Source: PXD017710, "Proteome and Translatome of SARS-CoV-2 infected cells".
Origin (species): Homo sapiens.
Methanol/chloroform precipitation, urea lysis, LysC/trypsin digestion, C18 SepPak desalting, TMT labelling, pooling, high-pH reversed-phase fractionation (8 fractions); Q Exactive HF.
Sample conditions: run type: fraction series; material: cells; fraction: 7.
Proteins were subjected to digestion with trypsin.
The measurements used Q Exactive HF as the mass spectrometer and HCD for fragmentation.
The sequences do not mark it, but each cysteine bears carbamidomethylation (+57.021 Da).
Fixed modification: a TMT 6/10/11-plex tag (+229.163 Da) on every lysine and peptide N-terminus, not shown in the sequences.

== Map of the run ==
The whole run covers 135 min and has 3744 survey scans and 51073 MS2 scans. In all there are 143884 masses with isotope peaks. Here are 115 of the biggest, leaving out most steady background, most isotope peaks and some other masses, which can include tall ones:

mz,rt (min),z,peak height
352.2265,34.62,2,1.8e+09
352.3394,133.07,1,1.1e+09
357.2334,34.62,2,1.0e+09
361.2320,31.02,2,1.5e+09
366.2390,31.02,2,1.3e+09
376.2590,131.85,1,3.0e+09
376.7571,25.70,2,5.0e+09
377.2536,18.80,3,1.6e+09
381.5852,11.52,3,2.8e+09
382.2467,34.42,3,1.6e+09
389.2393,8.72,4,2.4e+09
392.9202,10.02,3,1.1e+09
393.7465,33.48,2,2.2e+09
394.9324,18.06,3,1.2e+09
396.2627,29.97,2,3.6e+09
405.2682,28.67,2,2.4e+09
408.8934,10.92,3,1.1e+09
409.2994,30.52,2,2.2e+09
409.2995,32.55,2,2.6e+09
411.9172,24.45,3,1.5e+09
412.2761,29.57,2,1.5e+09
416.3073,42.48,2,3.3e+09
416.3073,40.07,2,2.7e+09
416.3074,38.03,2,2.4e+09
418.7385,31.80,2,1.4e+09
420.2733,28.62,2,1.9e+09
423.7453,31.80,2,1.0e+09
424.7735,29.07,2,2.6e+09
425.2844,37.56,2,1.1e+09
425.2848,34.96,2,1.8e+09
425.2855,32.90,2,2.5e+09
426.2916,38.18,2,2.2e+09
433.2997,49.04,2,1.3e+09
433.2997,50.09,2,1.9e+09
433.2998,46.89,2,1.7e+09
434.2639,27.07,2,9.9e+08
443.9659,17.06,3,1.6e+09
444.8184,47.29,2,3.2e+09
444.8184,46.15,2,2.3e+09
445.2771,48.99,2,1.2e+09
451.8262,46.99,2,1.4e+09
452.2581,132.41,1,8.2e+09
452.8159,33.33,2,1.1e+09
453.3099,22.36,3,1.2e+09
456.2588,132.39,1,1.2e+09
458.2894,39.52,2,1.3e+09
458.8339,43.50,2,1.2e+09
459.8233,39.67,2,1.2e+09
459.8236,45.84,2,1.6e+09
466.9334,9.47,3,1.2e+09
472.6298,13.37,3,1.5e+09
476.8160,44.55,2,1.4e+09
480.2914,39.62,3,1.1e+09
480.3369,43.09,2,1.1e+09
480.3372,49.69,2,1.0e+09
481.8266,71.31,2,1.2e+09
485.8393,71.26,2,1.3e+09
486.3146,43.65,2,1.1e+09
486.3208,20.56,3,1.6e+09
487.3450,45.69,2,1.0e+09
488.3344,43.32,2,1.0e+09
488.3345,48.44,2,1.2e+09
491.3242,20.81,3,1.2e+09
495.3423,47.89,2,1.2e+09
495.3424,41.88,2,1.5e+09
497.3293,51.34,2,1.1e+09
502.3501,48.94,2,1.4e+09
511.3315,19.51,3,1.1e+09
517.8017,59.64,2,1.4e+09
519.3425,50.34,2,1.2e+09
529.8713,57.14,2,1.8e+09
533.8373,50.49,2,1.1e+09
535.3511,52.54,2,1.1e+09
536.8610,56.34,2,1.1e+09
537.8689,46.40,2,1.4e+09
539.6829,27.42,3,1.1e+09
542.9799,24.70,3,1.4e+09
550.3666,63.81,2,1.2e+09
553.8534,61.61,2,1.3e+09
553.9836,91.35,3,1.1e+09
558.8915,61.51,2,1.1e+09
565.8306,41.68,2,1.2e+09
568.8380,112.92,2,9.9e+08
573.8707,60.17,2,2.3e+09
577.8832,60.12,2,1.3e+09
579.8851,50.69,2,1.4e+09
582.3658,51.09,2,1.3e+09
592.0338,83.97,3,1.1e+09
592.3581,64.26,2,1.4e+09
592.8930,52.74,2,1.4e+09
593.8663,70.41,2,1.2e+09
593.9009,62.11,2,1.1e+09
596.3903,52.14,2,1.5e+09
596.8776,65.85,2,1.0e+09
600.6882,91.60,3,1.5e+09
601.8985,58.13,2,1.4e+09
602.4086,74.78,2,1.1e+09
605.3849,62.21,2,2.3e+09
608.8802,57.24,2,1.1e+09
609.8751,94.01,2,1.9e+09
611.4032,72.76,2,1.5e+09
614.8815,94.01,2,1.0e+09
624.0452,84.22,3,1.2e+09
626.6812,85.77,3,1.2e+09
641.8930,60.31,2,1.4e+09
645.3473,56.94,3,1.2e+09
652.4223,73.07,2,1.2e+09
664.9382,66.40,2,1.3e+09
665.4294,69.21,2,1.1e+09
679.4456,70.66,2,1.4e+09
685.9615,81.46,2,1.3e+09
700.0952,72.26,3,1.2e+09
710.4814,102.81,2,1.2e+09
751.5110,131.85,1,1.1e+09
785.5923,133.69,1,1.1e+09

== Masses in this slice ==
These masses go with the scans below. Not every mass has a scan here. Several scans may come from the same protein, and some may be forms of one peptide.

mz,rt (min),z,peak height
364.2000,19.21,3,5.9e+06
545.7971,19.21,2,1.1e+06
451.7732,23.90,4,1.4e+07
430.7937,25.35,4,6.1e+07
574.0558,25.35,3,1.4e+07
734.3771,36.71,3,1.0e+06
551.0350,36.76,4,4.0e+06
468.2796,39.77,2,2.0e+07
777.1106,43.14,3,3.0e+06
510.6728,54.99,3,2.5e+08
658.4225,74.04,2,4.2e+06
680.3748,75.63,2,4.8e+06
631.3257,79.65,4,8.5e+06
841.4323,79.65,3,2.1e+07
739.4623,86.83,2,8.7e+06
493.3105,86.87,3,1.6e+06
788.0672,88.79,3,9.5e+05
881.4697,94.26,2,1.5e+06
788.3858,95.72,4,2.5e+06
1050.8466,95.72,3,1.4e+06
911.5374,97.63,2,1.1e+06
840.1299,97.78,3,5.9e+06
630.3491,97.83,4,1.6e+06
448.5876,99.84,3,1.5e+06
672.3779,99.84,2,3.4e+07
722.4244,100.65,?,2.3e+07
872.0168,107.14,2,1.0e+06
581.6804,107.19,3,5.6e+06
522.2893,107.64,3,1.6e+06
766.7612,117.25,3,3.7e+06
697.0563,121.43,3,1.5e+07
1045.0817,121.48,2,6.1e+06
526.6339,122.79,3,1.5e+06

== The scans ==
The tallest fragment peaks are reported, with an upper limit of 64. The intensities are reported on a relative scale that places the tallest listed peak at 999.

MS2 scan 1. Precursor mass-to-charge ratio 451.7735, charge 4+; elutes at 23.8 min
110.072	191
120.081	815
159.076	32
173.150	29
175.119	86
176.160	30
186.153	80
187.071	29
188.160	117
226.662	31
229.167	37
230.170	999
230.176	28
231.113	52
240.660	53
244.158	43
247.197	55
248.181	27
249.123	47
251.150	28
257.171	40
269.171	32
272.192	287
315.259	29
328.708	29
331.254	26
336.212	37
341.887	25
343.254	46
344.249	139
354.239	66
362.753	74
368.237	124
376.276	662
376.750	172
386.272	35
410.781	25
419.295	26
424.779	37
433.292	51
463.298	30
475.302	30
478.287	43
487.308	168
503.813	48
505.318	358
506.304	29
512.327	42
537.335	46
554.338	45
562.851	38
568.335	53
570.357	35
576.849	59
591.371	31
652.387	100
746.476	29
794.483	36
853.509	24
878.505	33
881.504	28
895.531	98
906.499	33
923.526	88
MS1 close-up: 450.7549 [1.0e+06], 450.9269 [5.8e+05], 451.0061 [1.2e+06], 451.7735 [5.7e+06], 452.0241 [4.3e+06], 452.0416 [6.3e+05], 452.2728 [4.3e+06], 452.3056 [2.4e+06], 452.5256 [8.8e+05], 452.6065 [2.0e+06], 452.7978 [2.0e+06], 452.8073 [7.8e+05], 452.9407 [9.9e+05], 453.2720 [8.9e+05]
Fragment ions: no ion series assigned
First choice: not identified

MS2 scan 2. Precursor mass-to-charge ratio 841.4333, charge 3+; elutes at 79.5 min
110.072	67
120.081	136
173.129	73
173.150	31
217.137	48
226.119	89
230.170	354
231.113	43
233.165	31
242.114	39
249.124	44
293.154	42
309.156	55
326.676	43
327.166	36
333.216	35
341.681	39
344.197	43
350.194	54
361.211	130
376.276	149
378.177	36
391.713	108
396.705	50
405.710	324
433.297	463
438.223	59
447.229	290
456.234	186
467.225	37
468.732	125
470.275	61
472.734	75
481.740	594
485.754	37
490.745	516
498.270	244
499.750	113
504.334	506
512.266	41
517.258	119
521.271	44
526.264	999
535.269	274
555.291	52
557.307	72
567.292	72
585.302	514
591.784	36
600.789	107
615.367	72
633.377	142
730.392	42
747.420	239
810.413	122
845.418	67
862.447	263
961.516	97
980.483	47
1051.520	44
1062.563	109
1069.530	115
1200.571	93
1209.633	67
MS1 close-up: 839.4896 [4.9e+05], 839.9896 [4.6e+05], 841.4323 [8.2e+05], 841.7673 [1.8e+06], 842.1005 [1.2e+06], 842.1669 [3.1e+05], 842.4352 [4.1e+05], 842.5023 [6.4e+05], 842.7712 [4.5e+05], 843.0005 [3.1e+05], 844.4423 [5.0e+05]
Fragment ions:
  376.276 y(1) +K
  433.297 y(2) +G
  504.334 y(3) +A
  633.377 y(4) +E
  747.420 y(5) +N
  862.447 y(6) +D
  961.516 y(7) +V
  1062.563 y(8) +T
  1209.633 y(9) +F
  361.211 b(1) +M
  498.270 b(2) +H
  585.302 b(3) +S
  293.154 b(3) 2+
  341.681 b(4) 2+ +P
  810.413 b(5) +Q
  405.710 b(5) 2+
  456.234 b(6) 2+ +T
  499.750 b(7) 2+ +S
  1069.530 b(8) +A
  535.269 b(8) 2+
  1200.571 b(9) +M
  600.789 b(9) 2+
  615.367 y(4)-H2O
  730.392 y(5)-NH3
  845.418 y(6)-NH3
  567.292 b(3)-H2O
  396.705 b(5)-H2O 2+
  447.229 b(6)-H2O 2+
  980.483 b(7)-H2O
  490.745 b(7)-H2O 2+
  1051.520 b(8)-H2O
  526.264 b(8)-H2O 2+
  591.784 b(9)-H2O 2+
  333.216 a(1)
  470.275 a(2)
  557.307 a(3)
  226.119 internal-PQ
  231.113 internal-FT-H2O
  249.124 internal-FT
  309.156 internal-PQT-H2O
  327.166 internal-PQT
  110.072 Imm-H
  120.081 Imm-F
  230.170 cleaved tag
First choice: MHSPQTSAMLFTVDNEAGK - confident, 99%
Protein: Alanine--tRNA ligase, cytoplasmic (AARS1, P49588)

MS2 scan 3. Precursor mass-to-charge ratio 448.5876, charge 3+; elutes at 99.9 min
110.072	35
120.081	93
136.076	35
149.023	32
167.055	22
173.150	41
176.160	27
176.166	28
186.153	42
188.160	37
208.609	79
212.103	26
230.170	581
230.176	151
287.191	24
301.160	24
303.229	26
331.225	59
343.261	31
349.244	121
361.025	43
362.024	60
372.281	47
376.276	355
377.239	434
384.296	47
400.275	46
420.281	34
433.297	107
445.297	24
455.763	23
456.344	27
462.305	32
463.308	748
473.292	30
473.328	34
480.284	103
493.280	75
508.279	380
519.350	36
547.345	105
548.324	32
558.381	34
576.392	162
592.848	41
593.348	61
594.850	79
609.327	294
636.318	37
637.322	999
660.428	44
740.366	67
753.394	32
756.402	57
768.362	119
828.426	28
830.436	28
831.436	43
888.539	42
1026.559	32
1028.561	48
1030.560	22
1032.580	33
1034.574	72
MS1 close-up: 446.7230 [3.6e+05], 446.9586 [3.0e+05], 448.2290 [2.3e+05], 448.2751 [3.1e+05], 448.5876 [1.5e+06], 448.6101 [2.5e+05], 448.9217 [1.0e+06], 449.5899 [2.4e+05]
Fragment ions:
  376.276 y(1) +K
  463.308 y(2) +S
  576.392 y(3) +L
  377.239 b(1) +F
  508.279 b(2) +M
  637.322 b(3) +E
  768.362 b(4) +M
  445.297 y(2)-H2O
  558.381 y(3)-H2O
  349.244 a(1)
  480.284 a(2)
  609.327 a(3)
  740.366 a(4)
  120.081 Imm-F
  230.170 cleaved tag
First choice: FMEMLSK - confident, 99%
Protein: AP-1 complex subunit beta-1 (AP1B1, Q10567)

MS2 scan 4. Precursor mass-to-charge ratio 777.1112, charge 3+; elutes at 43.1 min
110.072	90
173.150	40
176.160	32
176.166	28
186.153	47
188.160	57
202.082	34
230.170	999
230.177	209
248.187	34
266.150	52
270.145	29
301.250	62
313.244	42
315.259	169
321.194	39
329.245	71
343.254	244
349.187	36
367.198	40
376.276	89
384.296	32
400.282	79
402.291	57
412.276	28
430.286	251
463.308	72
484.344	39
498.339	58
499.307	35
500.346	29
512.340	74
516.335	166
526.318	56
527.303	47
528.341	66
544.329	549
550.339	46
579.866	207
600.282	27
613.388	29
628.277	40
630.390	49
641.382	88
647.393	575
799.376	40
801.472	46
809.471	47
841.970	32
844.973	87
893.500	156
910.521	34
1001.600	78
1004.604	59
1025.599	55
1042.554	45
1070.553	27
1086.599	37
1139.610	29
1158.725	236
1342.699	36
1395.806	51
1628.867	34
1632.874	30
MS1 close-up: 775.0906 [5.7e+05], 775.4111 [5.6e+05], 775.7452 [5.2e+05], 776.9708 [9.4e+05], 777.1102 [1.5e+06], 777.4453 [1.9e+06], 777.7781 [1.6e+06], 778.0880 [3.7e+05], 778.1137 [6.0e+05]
Fragment ions:
  376.276 y(1) +K
  463.308 y(2) +S
  550.339 y(3) +S
  647.393 y(4) +P
  1158.725 y(7) +PGK
  579.866 y(7) 2+
  630.390 y(8) 2+ +T
  844.973 y(12) 2+
  893.500 y(13) 2+ +P
  343.254 b(1) +L
  430.286 b(2) +S
  544.329 b(3) +N
  641.382 b(4) +P
  809.471 b(6) +PA
  910.521 b(7) +T
  1070.553 b(8) +C
  841.970 b(12) 2+
  412.276 b(2)-H2O
  526.318 b(3)-H2O
  527.303 b(3)-NH3
  315.259 a(1)
  402.291 a(2)
  516.335 a(3)
  613.388 a(4)
  1042.554 a(8)
  202.082 internal-SN
  266.150 internal-PPA
  270.145 internal-PAT
  367.198 internal-PPAT
  512.340 internal-PGK
  628.277 internal-PPATCT
  230.170 cleaved tag
First choice: LSNPPATCTPGKPSSK - confident, 99%
Protein: Transmembrane anterior posterior transformation protein 1 homolog (TAPT1, Q6NXT6)

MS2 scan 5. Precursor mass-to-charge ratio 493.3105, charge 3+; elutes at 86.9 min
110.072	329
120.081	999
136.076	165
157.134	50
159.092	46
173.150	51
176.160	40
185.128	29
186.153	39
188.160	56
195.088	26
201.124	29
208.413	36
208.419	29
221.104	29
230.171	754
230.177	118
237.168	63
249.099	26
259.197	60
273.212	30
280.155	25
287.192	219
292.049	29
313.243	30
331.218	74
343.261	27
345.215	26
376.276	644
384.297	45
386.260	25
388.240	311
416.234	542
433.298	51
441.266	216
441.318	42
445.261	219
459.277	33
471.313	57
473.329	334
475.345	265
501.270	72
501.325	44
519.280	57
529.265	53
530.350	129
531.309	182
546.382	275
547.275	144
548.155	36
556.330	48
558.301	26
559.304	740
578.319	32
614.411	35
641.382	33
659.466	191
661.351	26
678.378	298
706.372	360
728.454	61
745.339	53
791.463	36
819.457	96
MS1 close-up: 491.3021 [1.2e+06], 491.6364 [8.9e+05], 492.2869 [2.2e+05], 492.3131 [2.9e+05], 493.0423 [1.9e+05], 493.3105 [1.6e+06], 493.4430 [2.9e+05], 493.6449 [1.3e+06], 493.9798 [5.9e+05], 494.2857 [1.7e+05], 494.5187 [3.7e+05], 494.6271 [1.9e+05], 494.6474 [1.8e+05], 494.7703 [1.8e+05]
Fragment ions:
  376.276 y(1) +K
  475.345 y(2) +V
  546.382 y(3) +A
  659.466 y(4) +I
  331.218 b(1) +T
  445.261 b(2) +N
  559.304 b(3) +N
  706.372 b(4) +F
  819.457 b(5) +I
  531.309 a(3)
  678.378 a(4)
  791.463 a(5)
  157.134 internal-IA-CO
  185.128 internal-IA
  120.081 Imm-F
  230.171 cleaved tag
First choice: TNNFIIAVK - confident, 99%
Protein: Glutathione hydrolase 7 (GGT7, Q9UJ14)

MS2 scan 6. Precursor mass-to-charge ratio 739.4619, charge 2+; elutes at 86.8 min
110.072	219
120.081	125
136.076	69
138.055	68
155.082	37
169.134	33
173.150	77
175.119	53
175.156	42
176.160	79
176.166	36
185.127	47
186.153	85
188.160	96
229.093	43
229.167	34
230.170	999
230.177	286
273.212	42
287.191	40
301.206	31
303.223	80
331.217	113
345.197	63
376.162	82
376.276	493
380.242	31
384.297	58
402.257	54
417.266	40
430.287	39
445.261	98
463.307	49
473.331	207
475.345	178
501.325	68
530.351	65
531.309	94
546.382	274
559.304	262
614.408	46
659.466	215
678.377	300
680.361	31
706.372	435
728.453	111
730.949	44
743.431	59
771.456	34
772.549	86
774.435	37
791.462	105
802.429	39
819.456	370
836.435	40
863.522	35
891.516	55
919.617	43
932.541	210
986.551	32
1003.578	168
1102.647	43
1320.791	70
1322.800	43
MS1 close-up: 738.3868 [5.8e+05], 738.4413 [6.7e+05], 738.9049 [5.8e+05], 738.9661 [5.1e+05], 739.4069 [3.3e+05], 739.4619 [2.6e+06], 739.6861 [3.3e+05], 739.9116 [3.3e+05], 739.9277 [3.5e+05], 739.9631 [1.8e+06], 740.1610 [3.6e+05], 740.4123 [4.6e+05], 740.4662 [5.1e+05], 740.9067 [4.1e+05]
Same neutral mass as scan 5, in a different charge state and at about the same time. Recurring here: scan 5's b(2), b(3), b(4), b(5), y(1), y(2), y(3) and y(4).
Fragment ions:
  376.276 y(1) +K
  475.345 y(2) +V
  546.382 y(3) +A
  659.466 y(4) +I
  772.549 y(5) +I
  919.617 y(6) +F
  331.217 b(1) +T
  445.261 b(2) +N
  559.304 b(3) +N
  706.372 b(4) +F
  819.456 b(5) +I
  932.541 b(6) +I
  1003.578 b(7) +A
  1102.647 b(8) +V
  802.429 b(5)-NH3
  986.551 b(7)-NH3
  303.223 a(1)
  417.266 a(2)
  531.309 a(3)
  678.377 a(4)
  791.462 a(5)
  730.949 parent-NH3 2+
  185.127 internal-IA
  229.093 internal-NN
  376.162 internal-NNF
  120.081 Imm-F
  230.170 cleaved tag
First choice: TNNFIIAVK - confident, 99%
Protein: Glutathione hydrolase 7 (GGT7, Q9UJ14)

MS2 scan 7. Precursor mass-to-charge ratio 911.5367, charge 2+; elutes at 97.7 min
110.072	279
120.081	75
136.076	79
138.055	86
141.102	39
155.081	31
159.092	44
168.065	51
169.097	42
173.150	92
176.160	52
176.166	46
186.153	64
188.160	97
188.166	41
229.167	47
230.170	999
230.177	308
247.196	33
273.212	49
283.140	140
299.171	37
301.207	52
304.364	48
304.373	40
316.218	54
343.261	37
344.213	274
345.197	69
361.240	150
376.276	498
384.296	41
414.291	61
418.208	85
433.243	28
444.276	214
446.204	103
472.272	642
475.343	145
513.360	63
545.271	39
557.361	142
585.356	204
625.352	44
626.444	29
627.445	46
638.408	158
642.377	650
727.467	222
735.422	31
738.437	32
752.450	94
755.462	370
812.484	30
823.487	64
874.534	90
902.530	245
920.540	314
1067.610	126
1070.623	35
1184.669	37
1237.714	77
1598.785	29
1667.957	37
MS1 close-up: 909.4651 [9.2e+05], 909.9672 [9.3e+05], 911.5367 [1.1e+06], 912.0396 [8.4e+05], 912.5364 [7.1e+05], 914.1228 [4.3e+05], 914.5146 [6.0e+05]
Fragment ions:
  376.276 y(1) +K
  475.343 y(2) +V
  638.408 y(3) +Y
  752.450 y(4) +N
  823.487 y(5) +A
  920.540 y(6) +P
  1067.610 y(7) +F
  1237.714 y(9) +GI
  344.213 b(1) +N
  472.272 b(2) +Q
  585.356 b(3) +I
  642.377 b(4) +G
  755.462 b(5) +I
  902.530 b(6) +F
  1070.623 b(8) +PA
  1184.669 b(9) +N
  735.422 y(4)-NH3
  625.352 b(4)-NH3
  738.437 b(5)-NH3
  316.218 a(1)
  444.276 a(2)
  557.361 a(3)
  727.467 a(5)
  874.534 a(6)
  141.102 internal-PA-CO
  169.097 internal-PA
  283.140 internal-PAN
  299.171 internal-QIG
  446.204 internal-PANY
  545.271 internal-PANYV
  120.081 Imm-F
  136.076 Imm-Y
  230.170 cleaved tag
First choice: NQIGIFPANYVK - confident, 99%
Protein: SH3 domain-containing protein 19 (SH3D19, Q5HYK7)

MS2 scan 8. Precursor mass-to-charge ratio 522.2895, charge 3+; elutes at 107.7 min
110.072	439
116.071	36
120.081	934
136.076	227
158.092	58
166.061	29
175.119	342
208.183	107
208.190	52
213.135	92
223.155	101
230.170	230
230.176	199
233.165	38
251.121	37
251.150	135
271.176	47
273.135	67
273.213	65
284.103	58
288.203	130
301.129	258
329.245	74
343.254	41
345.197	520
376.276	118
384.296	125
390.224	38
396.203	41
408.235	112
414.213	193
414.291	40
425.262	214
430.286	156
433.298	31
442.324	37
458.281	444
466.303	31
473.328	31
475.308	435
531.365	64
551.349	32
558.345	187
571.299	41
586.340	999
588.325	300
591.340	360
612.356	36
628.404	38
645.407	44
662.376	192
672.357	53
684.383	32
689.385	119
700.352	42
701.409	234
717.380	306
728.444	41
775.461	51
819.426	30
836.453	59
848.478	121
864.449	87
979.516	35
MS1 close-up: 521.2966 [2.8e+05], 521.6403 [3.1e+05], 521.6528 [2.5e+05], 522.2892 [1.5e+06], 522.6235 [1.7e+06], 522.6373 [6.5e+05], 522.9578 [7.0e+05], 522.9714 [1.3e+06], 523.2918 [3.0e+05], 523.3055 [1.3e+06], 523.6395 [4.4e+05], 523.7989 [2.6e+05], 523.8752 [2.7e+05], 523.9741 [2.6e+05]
Fragment ions:
  175.119 y(1) +R
  288.203 y(2) +L
  425.262 y(3) +H
  213.135 y(3) 2+
  588.325 y(4) +Y
  701.409 y(5) +L
  848.478 y(6) +F
  979.516 y(7) +M
  345.197 b(1) +D
  458.281 b(2) +L
  586.340 b(3) +Q
  717.380 b(4) +M
  864.449 b(5) +F
  158.092 y(1)-NH3
  271.176 y(2)-NH3
  408.235 y(3)-NH3
  571.299 y(4)-NH3
  684.383 y(5)-NH3
  700.352 b(4)-NH3
  430.286 a(2)
  558.345 a(3)
  689.385 a(4)
  836.453 a(5)
  223.155 internal-HL-CO
  251.150 internal-HL
  273.135 internal-YH-CO
  301.129 internal-YH
  414.213 internal-LYH
  110.072 Imm-H
  120.081 Imm-F
  136.076 Imm-Y
  230.170 cleaved tag
First choice: DLQMFLYHLR - confident, 99%
Protein: Solute carrier family 12 member 7 (SLC12A7, Q9Y666)

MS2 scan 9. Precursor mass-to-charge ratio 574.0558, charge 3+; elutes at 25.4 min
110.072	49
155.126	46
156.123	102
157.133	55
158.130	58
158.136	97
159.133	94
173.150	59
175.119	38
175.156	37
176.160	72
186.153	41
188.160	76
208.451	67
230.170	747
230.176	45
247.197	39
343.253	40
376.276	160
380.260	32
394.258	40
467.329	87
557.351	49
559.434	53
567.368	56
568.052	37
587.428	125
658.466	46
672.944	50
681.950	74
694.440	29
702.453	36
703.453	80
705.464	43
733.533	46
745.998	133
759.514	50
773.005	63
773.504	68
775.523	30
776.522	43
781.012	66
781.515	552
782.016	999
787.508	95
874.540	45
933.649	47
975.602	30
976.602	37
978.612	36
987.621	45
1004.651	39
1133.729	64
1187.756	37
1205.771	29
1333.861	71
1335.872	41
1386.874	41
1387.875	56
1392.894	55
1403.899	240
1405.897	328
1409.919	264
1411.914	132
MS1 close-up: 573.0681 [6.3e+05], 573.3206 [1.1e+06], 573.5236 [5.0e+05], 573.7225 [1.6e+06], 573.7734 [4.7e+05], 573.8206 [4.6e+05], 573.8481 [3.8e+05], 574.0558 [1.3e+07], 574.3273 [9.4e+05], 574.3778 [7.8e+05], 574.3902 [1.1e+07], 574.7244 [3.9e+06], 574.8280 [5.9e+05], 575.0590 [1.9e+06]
Fragment ions:
  376.276 y(1) +K
  733.533 y(2) +K
  933.649 y(4) +SL
  467.329 y(4) 2+
  1133.729 y(6) +AE
  567.368 y(6) 2+
  587.428 b(1) +K
  658.466 b(2) +A
  787.508 b(3) +E
  394.258 b(3) 2+
  874.540 b(4) +S
  987.621 b(5) +L
  672.944 b(6) 2+ +K
  559.434 a(1)
  759.514 a(3)
  568.052 parent-H2O 3+
  230.170 cleaved tag
First choice: KAESLKK - confident, 99%
Protein: Alanine--tRNA ligase, cytoplasmic (AARS1, P49588)

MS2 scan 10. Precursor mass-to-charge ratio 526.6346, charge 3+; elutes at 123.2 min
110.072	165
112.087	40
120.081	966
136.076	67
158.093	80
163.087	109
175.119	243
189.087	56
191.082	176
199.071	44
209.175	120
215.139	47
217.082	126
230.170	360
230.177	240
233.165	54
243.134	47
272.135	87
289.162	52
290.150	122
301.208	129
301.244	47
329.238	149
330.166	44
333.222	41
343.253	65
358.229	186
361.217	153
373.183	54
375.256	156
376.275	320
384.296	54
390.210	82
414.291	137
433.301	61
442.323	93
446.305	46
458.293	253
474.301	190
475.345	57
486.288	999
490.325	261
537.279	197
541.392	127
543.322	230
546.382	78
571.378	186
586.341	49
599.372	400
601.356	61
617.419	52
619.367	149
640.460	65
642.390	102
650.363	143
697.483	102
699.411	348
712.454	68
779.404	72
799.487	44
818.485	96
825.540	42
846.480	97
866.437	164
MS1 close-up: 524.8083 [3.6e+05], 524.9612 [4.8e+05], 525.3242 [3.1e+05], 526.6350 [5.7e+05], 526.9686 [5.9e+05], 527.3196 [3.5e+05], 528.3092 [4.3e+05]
Fragment ions:
  175.119 y(1) +R
  289.162 y(2) +N
  390.210 y(3) +T
  537.279 y(4) +F
  650.363 y(5) +L
  779.404 y(6) +E
  866.437 y(7) +S
  301.208 b(1) +A
  358.229 b(2) +G
  486.288 b(3) +Q
  599.372 b(4) +L
  712.454 b(5) +L
  799.487 b(6) +S
  158.093 y(1)-NH3
  272.135 y(2)-NH3
  373.183 y(3)-NH3
  458.293 a(3)
  571.378 a(4)
  189.087 internal-SE-CO
  199.071 internal-SE-H2O
  215.139 internal-EL-CO
  217.082 internal-SE
  243.134 internal-EL
  330.166 internal-LSE
  112.087 Imm-R-NH3
  120.081 Imm-F
  230.170 cleaved tag
First choice: AGQLLSELFTNR - likely, 80%; AGQLISELFTNR - unlikely, 20%
Mass alone cannot separate the I and L versions.
Protein: Liver carboxylesterase 1 (CES1, P23141) (or a close relative)

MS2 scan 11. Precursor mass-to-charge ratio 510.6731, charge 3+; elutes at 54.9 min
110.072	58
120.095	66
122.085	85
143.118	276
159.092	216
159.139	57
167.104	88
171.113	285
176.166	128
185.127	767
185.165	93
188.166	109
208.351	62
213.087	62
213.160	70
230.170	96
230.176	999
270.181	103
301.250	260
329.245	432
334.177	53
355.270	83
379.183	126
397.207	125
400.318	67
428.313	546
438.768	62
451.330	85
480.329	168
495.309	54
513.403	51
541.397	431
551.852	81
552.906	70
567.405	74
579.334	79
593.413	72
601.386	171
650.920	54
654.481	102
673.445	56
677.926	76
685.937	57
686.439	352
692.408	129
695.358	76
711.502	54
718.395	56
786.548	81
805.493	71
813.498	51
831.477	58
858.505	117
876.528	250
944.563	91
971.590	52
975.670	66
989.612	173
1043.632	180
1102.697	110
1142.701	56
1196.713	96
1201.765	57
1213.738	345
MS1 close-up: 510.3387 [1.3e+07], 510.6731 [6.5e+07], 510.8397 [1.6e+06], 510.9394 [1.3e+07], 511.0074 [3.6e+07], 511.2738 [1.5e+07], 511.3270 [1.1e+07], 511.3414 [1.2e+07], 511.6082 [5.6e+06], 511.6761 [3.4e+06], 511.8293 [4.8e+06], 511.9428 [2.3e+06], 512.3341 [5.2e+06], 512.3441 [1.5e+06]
Fragment ions: no ion series assigned
First choice: not identified

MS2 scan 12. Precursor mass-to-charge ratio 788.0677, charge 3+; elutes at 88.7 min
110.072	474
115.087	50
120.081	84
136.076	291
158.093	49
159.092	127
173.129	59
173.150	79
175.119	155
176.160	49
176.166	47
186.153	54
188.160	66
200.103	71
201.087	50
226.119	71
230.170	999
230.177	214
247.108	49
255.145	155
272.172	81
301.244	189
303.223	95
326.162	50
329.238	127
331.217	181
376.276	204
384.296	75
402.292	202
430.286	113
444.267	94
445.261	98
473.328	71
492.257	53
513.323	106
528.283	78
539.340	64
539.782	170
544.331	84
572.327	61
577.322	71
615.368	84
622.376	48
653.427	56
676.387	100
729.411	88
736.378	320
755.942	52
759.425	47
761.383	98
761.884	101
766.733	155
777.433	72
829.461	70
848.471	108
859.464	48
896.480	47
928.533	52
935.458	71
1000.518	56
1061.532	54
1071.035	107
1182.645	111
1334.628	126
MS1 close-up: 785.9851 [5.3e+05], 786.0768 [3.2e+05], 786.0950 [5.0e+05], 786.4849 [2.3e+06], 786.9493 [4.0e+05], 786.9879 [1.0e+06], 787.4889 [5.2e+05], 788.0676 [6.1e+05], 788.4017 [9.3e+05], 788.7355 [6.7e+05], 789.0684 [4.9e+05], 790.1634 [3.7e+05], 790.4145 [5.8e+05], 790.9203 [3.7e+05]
Fragment ions:
  175.119 y(1) +R
  272.172 y(2) +P
  492.257 y(4) +GY
  736.378 y(6) +PF
  539.782 y(8) 2+ +WR
  761.383 y(13) 2+
  331.217 b(1) +T
  430.286 b(2) +V
  577.322 b(3) +M(ox)
  158.093 y(1)-NH3
  255.145 y(2)-NH3
  1061.532 y(8)-NH3
  1334.628 y(11)-NH3
  513.323 b(3)-CH4SO
  676.387 b(4)-CH4SO
  777.433 b(5)-CH4SO
  848.471 b(6)-CH4SO
  303.223 a(1)
  402.292 a(2)
  766.733 parent-CH4SO 3+
  120.081 Imm-F
  136.076 Imm-Y
  159.092 Imm-W
  230.170 cleaved tag
  761.884 y(13) 2+ iso1
First choice: TVM(ox)YTAVGSEWRPFGYPR - confident, 99%
Protein: Mitochondrial chaperone BCS1 (BCS1L, Q9Y276)

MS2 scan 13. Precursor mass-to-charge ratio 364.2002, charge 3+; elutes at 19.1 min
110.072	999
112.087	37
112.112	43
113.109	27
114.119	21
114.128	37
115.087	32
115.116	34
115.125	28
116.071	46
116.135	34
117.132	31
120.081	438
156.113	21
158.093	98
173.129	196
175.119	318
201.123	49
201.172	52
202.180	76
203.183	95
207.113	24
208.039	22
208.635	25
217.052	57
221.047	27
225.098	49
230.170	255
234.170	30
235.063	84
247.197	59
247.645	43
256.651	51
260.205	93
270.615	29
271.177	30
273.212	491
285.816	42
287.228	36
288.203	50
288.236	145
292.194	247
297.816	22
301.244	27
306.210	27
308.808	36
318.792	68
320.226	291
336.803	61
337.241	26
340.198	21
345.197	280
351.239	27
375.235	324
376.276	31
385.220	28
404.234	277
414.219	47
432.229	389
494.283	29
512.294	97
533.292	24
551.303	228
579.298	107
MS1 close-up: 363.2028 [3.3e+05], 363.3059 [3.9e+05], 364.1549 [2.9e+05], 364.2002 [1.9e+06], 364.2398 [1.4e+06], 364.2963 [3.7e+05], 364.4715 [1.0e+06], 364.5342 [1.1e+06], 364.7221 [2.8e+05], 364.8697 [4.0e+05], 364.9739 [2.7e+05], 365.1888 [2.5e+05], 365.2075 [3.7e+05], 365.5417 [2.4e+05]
Fragment ions:
  175.119 y(1) +R
  288.203 y(2) +L
  375.235 y(3) +S
  512.294 y(4) +H
  256.651 y(4) 2+
  345.197 b(1) +D
  432.229 b(2) +S
  579.298 b(3) +F
  158.093 y(1)-NH3
  271.177 y(2)-NH3
  494.283 y(4)-H2O
  247.645 y(4)-H2O 2+
  414.219 b(2)-H2O
  404.234 a(2)
  551.303 a(3)
  173.129 internal-SL-CO
  201.123 internal-SL
  225.098 internal-HS
  110.072 Imm-H
  112.087 Imm-R-NH3
  120.081 Imm-F
  230.170 cleaved tag
First choice: DSFHSLR - confident, 99%
Protein: Protein max (MAX, P61244)

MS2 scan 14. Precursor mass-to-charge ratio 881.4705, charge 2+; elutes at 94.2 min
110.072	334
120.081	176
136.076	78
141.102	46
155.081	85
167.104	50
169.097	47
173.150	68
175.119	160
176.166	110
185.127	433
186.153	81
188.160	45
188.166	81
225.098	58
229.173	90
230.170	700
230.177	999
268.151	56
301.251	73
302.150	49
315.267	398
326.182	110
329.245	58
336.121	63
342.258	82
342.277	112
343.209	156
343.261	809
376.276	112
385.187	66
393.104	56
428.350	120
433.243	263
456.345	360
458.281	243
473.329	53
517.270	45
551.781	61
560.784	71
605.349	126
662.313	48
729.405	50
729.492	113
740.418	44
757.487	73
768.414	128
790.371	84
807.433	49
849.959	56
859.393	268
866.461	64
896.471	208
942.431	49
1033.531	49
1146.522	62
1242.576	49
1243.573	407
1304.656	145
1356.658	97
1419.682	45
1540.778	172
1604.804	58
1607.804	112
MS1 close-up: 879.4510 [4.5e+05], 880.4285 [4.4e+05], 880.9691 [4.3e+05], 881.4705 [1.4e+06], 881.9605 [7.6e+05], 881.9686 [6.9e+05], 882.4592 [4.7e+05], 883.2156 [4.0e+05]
Fragment ions:
  175.119 y(1) +R
  343.209 y(3) +PA
  729.405 y(6) +SWL
  866.461 y(7) +H
  1304.656 y(10) +FYQ
  1419.682 y(11) +D
  458.281 b(2) +LD
  605.349 b(3) +F
  768.414 b(4) +Y
  896.471 b(5) +Q
  1033.531 b(6) +H
  517.270 b(6) 2+
  560.784 b(7) 2+ +S
  326.182 y(3)-NH3
  551.781 b(7)-H2O 2+
  740.418 a(4)
  110.072 Imm-H
  120.081 Imm-F
  136.076 Imm-Y
  230.170 cleaved tag
First choice: LDFYQHSWLPAR - confident, 99%
Protein: MYG1 exonuclease (MYG1, Q9HB07)

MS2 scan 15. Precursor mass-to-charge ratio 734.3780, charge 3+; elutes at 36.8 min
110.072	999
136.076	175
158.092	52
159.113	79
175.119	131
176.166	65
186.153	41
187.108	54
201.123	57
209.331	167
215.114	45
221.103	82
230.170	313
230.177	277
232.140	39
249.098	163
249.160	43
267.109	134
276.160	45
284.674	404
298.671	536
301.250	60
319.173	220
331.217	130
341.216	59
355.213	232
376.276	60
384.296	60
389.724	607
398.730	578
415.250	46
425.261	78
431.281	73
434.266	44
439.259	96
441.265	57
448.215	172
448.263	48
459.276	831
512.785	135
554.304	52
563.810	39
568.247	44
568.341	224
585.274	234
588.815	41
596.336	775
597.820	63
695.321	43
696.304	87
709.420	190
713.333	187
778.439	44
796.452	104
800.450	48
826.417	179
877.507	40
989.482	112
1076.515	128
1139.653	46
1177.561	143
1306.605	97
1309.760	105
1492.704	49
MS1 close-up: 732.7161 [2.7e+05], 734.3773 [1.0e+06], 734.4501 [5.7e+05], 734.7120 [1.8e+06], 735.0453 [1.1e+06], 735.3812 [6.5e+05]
Fragment ions:
  175.119 y(1) +R
  232.140 y(2) +G
  319.173 y(3) +S
  448.215 y(4) +E
  585.274 y(5) +H
  713.333 y(6) +Q
  826.417 y(7) +L
  989.482 y(8) +Y
  1076.515 y(9) +S
  1177.561 y(10) +T
  1306.605 y(11) +E
  1492.704 y(13) +SV
  331.217 b(1) +T
  459.276 b(2) +Q
  596.336 b(3) +H
  298.671 b(3) 2+
  709.420 b(4) +L
  355.213 b(4) 2+
  796.452 b(5) +S
  398.730 b(5) 2+
  448.263 b(6) 2+ +V
  512.785 b(7) 2+ +E
  158.092 y(1)-NH3
  215.114 y(2)-NH3
  568.247 y(5)-NH3
  695.321 y(6)-H2O
  696.304 y(6)-NH3
  441.265 b(2)-H2O
  778.439 b(5)-H2O
  389.724 b(5)-H2O 2+
  877.507 b(6)-H2O
  439.259 b(6)-H2O 2+
  554.304 b(8)-H2O 2+
  597.820 b(9)-H2O 2+
  431.281 a(2)
  568.341 a(3)
  159.113 internal-SV-CO
  187.108 internal-SV
  201.123 internal-LS
  249.098 internal-HE-H2O
  267.109 internal-HE
  110.072 Imm-H
  136.076 Imm-Y
  230.170 cleaved tag
First choice: TQHLSVETSYLQHESGR - confident, 99%
Protein: Mitochondrial chaperone BCS1 (BCS1L, Q9Y276)

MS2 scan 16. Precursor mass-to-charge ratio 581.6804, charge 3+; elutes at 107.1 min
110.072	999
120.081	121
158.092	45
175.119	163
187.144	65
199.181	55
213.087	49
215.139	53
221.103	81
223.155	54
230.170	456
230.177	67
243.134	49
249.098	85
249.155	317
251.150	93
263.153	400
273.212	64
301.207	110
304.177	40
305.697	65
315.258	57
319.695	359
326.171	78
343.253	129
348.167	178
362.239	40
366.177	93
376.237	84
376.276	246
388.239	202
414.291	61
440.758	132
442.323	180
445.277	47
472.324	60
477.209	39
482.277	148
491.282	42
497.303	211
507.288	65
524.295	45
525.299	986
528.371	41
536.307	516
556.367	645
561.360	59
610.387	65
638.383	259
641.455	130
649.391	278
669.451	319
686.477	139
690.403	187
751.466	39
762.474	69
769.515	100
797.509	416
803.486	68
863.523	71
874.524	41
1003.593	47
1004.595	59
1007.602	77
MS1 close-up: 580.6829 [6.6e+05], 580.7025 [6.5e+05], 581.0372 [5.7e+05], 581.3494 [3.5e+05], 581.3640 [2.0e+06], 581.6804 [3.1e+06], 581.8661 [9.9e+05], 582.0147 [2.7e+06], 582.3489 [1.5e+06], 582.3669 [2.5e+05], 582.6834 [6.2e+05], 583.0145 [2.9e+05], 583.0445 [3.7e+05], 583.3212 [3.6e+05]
Fragment ions:
  376.276 y(1) +K
  536.307 y(2) +C
  649.391 y(3) +L
  762.474 y(4) +L
  863.523 y(5) +T
  301.207 b(1) +A
  388.239 b(2) +S
  525.299 b(3) +H
  263.153 b(3) 2+
  638.383 b(4) +L
  319.695 b(4) 2+
  751.466 b(5) +L
  376.237 b(5) 2+
  440.758 b(6) 2+ +E
  491.282 b(7) 2+ +T
  507.288 b(3)-H2O
  482.277 b(7)-H2O 2+
  273.212 a(1)
  497.303 a(3)
  610.387 a(4)
  187.144 internal-TL-CO
  215.139 internal-TL
  223.155 internal-HL-CO
  243.134 internal-LE
  251.150 internal-HL
  110.072 Imm-H
  230.170 cleaved tag
First choice: ASHLLETLLCK - confident, 99%
Protein: CCAAT/enhancer-binding protein zeta (CEBPZ, Q03701)

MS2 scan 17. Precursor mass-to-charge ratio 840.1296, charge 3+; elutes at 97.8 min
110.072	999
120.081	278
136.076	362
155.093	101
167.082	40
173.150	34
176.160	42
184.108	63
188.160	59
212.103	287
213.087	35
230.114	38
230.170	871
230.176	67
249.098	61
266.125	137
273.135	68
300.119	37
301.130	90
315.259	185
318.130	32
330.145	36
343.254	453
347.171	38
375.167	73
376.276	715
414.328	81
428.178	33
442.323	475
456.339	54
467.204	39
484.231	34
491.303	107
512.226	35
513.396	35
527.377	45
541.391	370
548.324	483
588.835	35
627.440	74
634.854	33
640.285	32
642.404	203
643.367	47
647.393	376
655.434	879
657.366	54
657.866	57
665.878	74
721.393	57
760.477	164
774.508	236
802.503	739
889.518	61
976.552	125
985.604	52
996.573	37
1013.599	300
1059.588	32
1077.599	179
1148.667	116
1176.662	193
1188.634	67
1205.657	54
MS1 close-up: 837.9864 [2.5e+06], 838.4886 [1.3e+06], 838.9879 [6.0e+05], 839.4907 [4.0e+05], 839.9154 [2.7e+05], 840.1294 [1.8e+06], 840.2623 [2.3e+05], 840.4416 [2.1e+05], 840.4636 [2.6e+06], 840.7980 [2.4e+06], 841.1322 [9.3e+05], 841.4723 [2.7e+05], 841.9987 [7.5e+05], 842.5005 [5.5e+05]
Fragment ions:
  376.276 y(1) +K
  491.303 y(2) +D
  548.324 y(3) +G
  647.393 y(4) +V
  760.477 y(5) +I
  889.518 y(6) +E
  976.552 y(7) +S
  1077.599 y(8) +T
  1205.657 y(9) +Q
  343.254 b(1) +L
  442.323 b(2) +V
  541.391 b(3) +V
  655.434 b(4) +N
  802.503 b(5) +F
  1013.599 b(7) +PN
  1176.662 b(8) +Y
  657.366 b(9) 2+ +H
  721.393 b(10) 2+ +Q
  1059.588 y(8)-H2O
  1188.634 y(9)-NH3
  996.573 b(7)-NH3
  315.259 a(1)
  414.328 a(2)
  513.396 a(3)
  627.440 a(4)
  774.508 a(5)
  985.604 a(7)
  1148.667 a(8)
  184.108 internal-PN-CO
  212.103 internal-PN
  230.114 internal-QT
  266.125 internal-HQ
  273.135 internal-YH-CO
  300.119 internal-TSE-H2O
  301.130 internal-YH
  318.130 internal-TSE
  375.167 internal-PNY
  512.226 internal-PNYH
  640.285 internal-PNYHQ
  110.072 Imm-H
  120.081 Imm-F
  136.076 Imm-Y
  230.170 cleaved tag
  657.866 b(9) 2+ iso1
First choice: LVVNFPNYHQTSEIVGDK - confident, 99%
Protein: Gastrotropin (FABP6, P51161)

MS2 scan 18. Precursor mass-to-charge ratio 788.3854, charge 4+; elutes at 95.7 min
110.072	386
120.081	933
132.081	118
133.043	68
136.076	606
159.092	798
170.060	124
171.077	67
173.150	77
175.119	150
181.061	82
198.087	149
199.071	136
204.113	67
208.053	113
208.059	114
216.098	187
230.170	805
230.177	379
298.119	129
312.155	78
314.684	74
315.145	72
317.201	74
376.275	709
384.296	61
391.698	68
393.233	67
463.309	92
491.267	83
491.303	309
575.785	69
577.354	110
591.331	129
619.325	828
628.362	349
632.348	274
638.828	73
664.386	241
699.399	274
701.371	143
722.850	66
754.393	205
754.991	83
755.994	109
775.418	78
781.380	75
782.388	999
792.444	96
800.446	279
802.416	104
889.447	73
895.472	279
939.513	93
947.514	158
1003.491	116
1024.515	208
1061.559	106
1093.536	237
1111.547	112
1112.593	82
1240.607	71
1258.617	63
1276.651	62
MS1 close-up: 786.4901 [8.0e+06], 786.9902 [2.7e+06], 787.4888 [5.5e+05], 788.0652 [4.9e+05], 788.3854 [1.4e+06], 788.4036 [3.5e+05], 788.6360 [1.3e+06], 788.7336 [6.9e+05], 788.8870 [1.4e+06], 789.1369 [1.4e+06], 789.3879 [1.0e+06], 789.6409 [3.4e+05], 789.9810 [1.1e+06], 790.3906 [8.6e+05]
Fragment ions:
  376.275 y(1) +K
  491.303 y(2) +D
  628.362 y(3) +H
  314.684 y(3) 2+
  699.399 y(4) +A
  800.446 y(5) +T
  947.514 y(6) +F
  1061.559 y(7) +N
  1276.651 y(9) +SQ
  638.828 y(9) 2+
  317.201 b(1) +S
  491.267 b(3) +SS
  619.325 b(4) +Q
  782.388 b(5) +Y
  895.472 b(6) +I
  1024.515 b(7) +E
  1111.547 b(8) +S
  1258.617 b(9) +F
  781.380 y(12)-NH3 2+
  1093.536 b(8)-H2O
  1240.607 b(9)-H2O
  591.331 a(4)
  754.393 a(5)
  198.087 internal-SQ-H2O
  216.098 internal-SQ
  315.145 internal-WQ
  110.072 Imm-H
  120.081 Imm-F
  136.076 Imm-Y
  159.092 Imm-W
  230.170 cleaved tag
First choice: SSSQYIESFWQSSQSQNFTAHDK - confident, 99%
Protein: Torsin-1A-interacting protein 1 (TOR1AIP1, Q5JTV8)

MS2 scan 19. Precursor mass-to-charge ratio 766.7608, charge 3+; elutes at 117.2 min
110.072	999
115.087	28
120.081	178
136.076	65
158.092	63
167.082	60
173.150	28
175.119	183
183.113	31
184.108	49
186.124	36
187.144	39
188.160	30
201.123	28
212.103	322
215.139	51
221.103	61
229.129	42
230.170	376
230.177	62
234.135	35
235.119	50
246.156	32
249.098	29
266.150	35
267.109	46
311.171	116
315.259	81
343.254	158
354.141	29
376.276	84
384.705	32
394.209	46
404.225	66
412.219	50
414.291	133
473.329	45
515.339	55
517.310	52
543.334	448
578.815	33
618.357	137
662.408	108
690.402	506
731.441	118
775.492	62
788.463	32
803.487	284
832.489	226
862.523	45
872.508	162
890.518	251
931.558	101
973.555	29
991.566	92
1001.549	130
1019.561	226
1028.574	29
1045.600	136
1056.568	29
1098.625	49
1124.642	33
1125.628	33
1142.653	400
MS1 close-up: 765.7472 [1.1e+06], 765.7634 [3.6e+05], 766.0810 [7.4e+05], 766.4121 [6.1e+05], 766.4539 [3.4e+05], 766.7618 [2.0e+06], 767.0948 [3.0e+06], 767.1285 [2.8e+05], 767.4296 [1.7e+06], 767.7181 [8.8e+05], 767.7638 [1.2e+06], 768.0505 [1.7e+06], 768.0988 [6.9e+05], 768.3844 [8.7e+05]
Fragment ions:
  175.119 y(1) +R
  246.156 y(2) +A
  404.225 y(4) +SA
  517.310 y(5) +I
  618.357 y(6) +T
  731.441 y(7) +L
  832.489 y(8) +T
  931.558 y(9) +V
  1045.600 y(10) +N
  1142.653 y(11) +P
  343.254 b(1) +L
  414.291 b(2) +A
  543.334 b(3) +E
  690.402 b(4) +F
  803.487 b(5) +L
  890.518 b(6) +S
  1019.561 b(7) +E
  578.815 b(8) 2+ +H
  158.092 y(1)-NH3
  229.129 y(2)-NH3
  1028.574 y(10)-NH3
  1124.642 y(11)-H2O
  1125.628 y(11)-NH3
  872.508 b(6)-H2O
  1001.549 b(7)-H2O
  315.259 a(1)
  515.339 a(3)
  662.408 a(4)
  775.492 a(5)
  862.523 a(6)
  991.566 a(7)
  183.113 internal-LS-H2O
  184.108 internal-PN-CO
  187.144 internal-TL-CO
  201.123 internal-LS
  212.103 internal-PN
  215.139 internal-TL
  235.119 internal-HP
  249.098 internal-EH-H2O
  267.109 internal-EH
  311.171 internal-PNV
  354.141 internal-SEH
  412.219 internal-PNVT
  110.072 Imm-H
  120.081 Imm-F
  230.170 cleaved tag
First choice: LAEFLSEHPNVTLTISAAR - confident, 99%
Protein: DNA dC->dU-editing enzyme APOBEC-3B (APOBEC3B, Q9UH17)

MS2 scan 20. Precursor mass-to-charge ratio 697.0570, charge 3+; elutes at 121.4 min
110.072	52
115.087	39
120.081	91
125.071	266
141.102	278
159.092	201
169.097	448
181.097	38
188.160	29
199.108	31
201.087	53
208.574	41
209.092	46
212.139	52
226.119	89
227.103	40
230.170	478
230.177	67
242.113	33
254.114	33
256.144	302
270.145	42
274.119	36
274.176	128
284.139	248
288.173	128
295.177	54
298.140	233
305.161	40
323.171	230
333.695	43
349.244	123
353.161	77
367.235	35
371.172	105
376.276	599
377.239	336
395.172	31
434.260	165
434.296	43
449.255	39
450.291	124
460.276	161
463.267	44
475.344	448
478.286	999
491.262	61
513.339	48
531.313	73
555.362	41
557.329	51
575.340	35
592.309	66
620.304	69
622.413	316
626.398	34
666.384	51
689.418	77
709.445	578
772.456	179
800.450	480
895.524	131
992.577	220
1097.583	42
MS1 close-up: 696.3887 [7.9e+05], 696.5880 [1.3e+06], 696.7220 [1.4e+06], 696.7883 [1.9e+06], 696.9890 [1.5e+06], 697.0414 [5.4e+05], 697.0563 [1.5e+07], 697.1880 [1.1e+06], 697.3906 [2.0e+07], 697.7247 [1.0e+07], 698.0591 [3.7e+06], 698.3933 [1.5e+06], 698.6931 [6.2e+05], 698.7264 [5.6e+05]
Fragment ions:
  376.276 y(1) +K
  475.344 y(2) +V
  622.413 y(3) +F
  709.445 y(4) +S
  895.524 y(5) +W
  992.577 y(6) +P
  377.239 b(1) +F
  478.286 b(2) +T
  575.340 b(3) +P
  800.450 b(5) +PQ
  1097.583 b(8) +PAE
  460.276 b(2)-H2O
  557.329 b(3)-H2O
  349.244 a(1)
  450.291 a(2)
  772.456 a(5)
  141.102 internal-PA-CO
  169.097 internal-PA
  181.097 internal-TP-H2O
  199.108 internal-TP
  201.087 internal-AE
  209.092 internal-EP-H2O
  226.119 internal-PQ
  227.103 internal-EP
  256.144 internal-PW-CO
  274.119 internal-WS
  284.139 internal-PW
  298.140 internal-PAE
  323.171 internal-PPQ
  353.161 internal-PWS-H2O
  371.172 internal-PWS
  491.262 internal-PPQPA
  620.304 internal-PPQPAE
  120.081 Imm-F
  159.092 Imm-W
  230.170 cleaved tag
First choice: FTPPQPAEPWSFVK - confident, 99%
Protein: Liver carboxylesterase 1 (CES1, P23141)

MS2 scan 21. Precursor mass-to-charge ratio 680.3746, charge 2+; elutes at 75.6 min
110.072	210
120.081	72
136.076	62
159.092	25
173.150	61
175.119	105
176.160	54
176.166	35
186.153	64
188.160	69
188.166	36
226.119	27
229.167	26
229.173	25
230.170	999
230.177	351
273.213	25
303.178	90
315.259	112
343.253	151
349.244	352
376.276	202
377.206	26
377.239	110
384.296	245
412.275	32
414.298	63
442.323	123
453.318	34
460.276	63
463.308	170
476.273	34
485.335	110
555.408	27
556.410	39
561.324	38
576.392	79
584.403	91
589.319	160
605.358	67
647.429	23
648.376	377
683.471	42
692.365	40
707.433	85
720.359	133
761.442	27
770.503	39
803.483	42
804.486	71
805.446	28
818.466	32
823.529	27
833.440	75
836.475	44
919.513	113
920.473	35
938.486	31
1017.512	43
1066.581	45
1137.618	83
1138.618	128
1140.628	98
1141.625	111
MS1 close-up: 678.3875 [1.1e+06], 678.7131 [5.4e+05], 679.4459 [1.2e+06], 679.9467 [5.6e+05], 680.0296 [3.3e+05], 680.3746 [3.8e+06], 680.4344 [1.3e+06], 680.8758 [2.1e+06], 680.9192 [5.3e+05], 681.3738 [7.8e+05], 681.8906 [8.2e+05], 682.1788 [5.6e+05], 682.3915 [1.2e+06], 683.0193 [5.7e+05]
Against scan 3, this peptide measures about 15.99 Da heavier. The peaks in common include that scan's b(1), y(1), y(2) and y(3).
Fragment ions:
  376.276 y(1) +K
  463.308 y(2) +S
  576.392 y(3) +L
  707.433 y(4) +M
  836.475 y(5) +E
  377.239 b(1) +F
  818.466 y(5)-H2O
  919.513 y(6)-CH4SO
  460.276 b(2)-CH4SO
  589.319 b(3)-CH4SO
  720.359 b(4)-CH4SO
  833.440 b(5)-CH4SO
  920.473 b(6)-CH4SO
  349.244 a(1)
  648.376 parent-CH4SO 2+
  120.081 Imm-F
  230.170 cleaved tag
First choice: FM(ox)EMLSK - confident, 99%
Protein: AP-1 complex subunit beta-1 (AP1B1, Q10567)

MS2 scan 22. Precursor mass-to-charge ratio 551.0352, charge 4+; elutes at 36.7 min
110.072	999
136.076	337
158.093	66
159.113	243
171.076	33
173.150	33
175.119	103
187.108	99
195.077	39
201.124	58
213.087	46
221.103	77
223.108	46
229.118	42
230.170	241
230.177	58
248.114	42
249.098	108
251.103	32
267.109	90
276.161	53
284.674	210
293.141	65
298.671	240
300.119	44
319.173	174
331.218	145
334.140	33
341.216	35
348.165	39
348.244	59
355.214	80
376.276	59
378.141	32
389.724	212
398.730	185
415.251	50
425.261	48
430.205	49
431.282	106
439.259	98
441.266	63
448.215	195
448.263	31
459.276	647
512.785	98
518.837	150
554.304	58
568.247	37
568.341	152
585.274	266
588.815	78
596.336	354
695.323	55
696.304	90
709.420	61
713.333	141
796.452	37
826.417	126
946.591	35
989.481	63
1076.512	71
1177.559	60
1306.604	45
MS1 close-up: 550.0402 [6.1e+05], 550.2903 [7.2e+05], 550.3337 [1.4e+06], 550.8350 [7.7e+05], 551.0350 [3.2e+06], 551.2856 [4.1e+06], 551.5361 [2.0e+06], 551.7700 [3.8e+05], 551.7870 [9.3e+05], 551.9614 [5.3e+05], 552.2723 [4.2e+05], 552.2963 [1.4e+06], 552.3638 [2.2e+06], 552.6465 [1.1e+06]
Same neutral mass as scan 15, in a different charge state and at about the same time. Shared peaks include scan 15's y(4), y(5), y(6), y(7), y(8), y(9), y(10) and y(11).
Fragment ions:
  175.119 y(1) +R
  319.173 y(3) +SG
  448.215 y(4) +E
  585.274 y(5) +H
  293.141 y(5) 2+
  713.333 y(6) +Q
  826.417 y(7) +L
  989.481 y(8) +Y
  1076.512 y(9) +S
  1177.559 y(10) +T
  1306.604 y(11) +E
  331.218 b(1) +T
  459.276 b(2) +Q
  596.336 b(3) +H
  298.671 b(3) 2+
  709.420 b(4) +L
  355.214 b(4) 2+
  796.452 b(5) +S
  398.730 b(5) 2+
  448.263 b(6) 2+ +V
  512.785 b(7) 2+ +E
  158.093 y(1)-NH3
  430.205 y(4)-H2O
  568.247 y(5)-NH3
  695.323 y(6)-H2O
  696.304 y(6)-NH3
  348.165 y(6)-H2O 2+
  441.266 b(2)-H2O
  389.724 b(5)-H2O 2+
  439.259 b(6)-H2O 2+
  554.304 b(8)-H2O 2+
  431.282 a(2)
  568.341 a(3)
  159.113 internal-SV-CO
  187.108 internal-SV
  201.124 internal-LS
  223.108 internal-SY-CO
  229.118 internal-VE
  249.098 internal-HE-H2O
  251.103 internal-SY
  267.109 internal-HE
  110.072 Imm-H
  136.076 Imm-Y
  230.170 cleaved tag
First choice: TQHLSVETSYLQHESGR - confident, 99%
Protein: Mitochondrial chaperone BCS1 (BCS1L, Q9Y276)

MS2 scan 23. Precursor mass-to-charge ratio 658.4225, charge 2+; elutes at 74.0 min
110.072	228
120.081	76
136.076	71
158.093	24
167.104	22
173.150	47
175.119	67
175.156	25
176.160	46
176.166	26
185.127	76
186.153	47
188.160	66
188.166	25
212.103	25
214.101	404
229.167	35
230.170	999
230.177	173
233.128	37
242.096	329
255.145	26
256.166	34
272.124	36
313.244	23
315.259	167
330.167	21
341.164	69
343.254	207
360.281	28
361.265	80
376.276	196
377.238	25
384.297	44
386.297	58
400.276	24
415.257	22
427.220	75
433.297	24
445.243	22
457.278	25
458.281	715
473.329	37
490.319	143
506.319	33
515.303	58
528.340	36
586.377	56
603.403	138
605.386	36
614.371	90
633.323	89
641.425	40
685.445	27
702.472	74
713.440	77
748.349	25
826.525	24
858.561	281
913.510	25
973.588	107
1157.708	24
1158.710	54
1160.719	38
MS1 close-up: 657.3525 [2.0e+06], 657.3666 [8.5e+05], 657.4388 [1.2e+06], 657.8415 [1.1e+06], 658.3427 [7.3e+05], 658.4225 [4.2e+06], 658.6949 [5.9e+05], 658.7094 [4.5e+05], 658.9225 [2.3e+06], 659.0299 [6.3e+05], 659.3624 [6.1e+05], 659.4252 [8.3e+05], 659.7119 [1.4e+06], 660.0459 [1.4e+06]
Fragment ions:
  376.276 y(1) +K
  490.319 y(2) +N
  603.403 y(3) +L
  702.472 y(4) +V
  858.561 y(6) +GV
  973.588 y(7) +N(deam)
  343.254 b(1) +L
  458.281 b(2) +N(deam)
  515.303 b(3) +G
  614.371 b(4) +V
  713.440 b(5) +V
  826.525 b(6) +L
  586.377 y(3)-NH3
  685.445 y(4)-NH3
  315.259 a(1)
  256.166 internal-GVV
  272.124 internal-N(deam)GV
  230.170 cleaved tag
First choice: LN(deam)GVVLNK - confident, 99%
Protein: Solute carrier family 12 member 7 (SLC12A7, Q9Y666)

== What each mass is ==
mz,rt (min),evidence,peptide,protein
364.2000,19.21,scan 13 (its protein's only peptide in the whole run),DSFHSLR,MAX (rests on one peptide)
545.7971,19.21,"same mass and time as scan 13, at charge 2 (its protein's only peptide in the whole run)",DSFHSLR,MAX (rests on one peptide)
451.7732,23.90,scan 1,unassigned,-
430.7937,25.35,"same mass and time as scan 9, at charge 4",KAESLKK,AARS1
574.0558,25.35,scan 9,KAESLKK,AARS1
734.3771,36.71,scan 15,TQHLSVETSYLQHESGR,BCS1L
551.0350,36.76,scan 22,TQHLSVETSYLQHESGR,BCS1L
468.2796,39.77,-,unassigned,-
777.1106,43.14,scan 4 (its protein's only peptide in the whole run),LSNPPATCTPGKPSSK,TAPT1 (rests on one peptide)
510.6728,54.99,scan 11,unassigned,-
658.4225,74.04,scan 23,LN(deam)GVVLNK,SLC12A7
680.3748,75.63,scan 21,FM(ox)EMLSK,AP1B1
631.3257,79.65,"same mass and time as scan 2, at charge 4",MHSPQTSAMLFTVDNEAGK,AARS1
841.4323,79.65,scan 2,MHSPQTSAMLFTVDNEAGK,AARS1
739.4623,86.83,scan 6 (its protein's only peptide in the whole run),TNNFIIAVK,GGT7 (rests on one peptide)
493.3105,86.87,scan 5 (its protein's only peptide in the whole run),TNNFIIAVK,GGT7 (rests on one peptide)
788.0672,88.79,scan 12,TVM(ox)YTAVGSEWRPFGYPR,BCS1L
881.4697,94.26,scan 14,LDFYQHSWLPAR,MYG1
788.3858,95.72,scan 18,SSSQYIESFWQSSQSQNFTAHDK,TOR1AIP1
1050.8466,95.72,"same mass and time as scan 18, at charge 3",SSSQYIESFWQSSQSQNFTAHDK,TOR1AIP1
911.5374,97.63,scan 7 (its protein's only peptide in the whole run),NQIGIFPANYVK,SH3D19 (rests on one peptide)
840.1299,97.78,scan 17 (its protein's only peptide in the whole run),LVVNFPNYHQTSEIVGDK,FABP6 (rests on one peptide)
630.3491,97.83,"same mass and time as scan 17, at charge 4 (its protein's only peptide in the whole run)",LVVNFPNYHQTSEIVGDK,FABP6 (rests on one peptide)
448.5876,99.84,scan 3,FMEMLSK,AP1B1
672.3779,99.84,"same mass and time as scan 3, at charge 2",FMEMLSK,AP1B1
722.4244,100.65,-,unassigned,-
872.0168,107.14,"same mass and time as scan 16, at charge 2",ASHLLETLLCK,CEBPZ
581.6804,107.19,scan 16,ASHLLETLLCK,CEBPZ
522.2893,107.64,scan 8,DLQMFLYHLR,SLC12A7
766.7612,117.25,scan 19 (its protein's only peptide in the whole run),LAEFLSEHPNVTLTISAAR,APOBEC3B (rests on one peptide)
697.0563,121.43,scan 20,FTPPQPAEPWSFVK,CES1
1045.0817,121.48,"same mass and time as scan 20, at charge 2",FTPPQPAEPWSFVK,CES1
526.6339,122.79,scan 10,AGQLLSELFTNR (I or L uncertain),CES1 (or a close relative)

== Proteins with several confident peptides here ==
- Scans 2 and 9: 2 peptides of Alanine--tRNA ligase, cytoplasmic (AARS1, P49588). These scans cover residues 766-772 and 880-898 of its 968 residues.
- Scans 8 and 23: 2 peptides of Solute carrier family 12 member 7 (SLC12A7, Q9Y666). These scans cover residues 894-903 and 1023-1030 of its 1083 residues.
- Scans 10 and 20: 2 peptides of Liver carboxylesterase 1 (CES1, P23141). These scans cover residues 65-78 and 93-104 of its 567 residues. 1 of the peptides could also come from a close relative.
- Scans 12, 15 and 22: 2 peptides of Mitochondrial chaperone BCS1 (BCS1L, Q9Y276). These scans cover residues 74-90 and 166-183 of its 419 residues.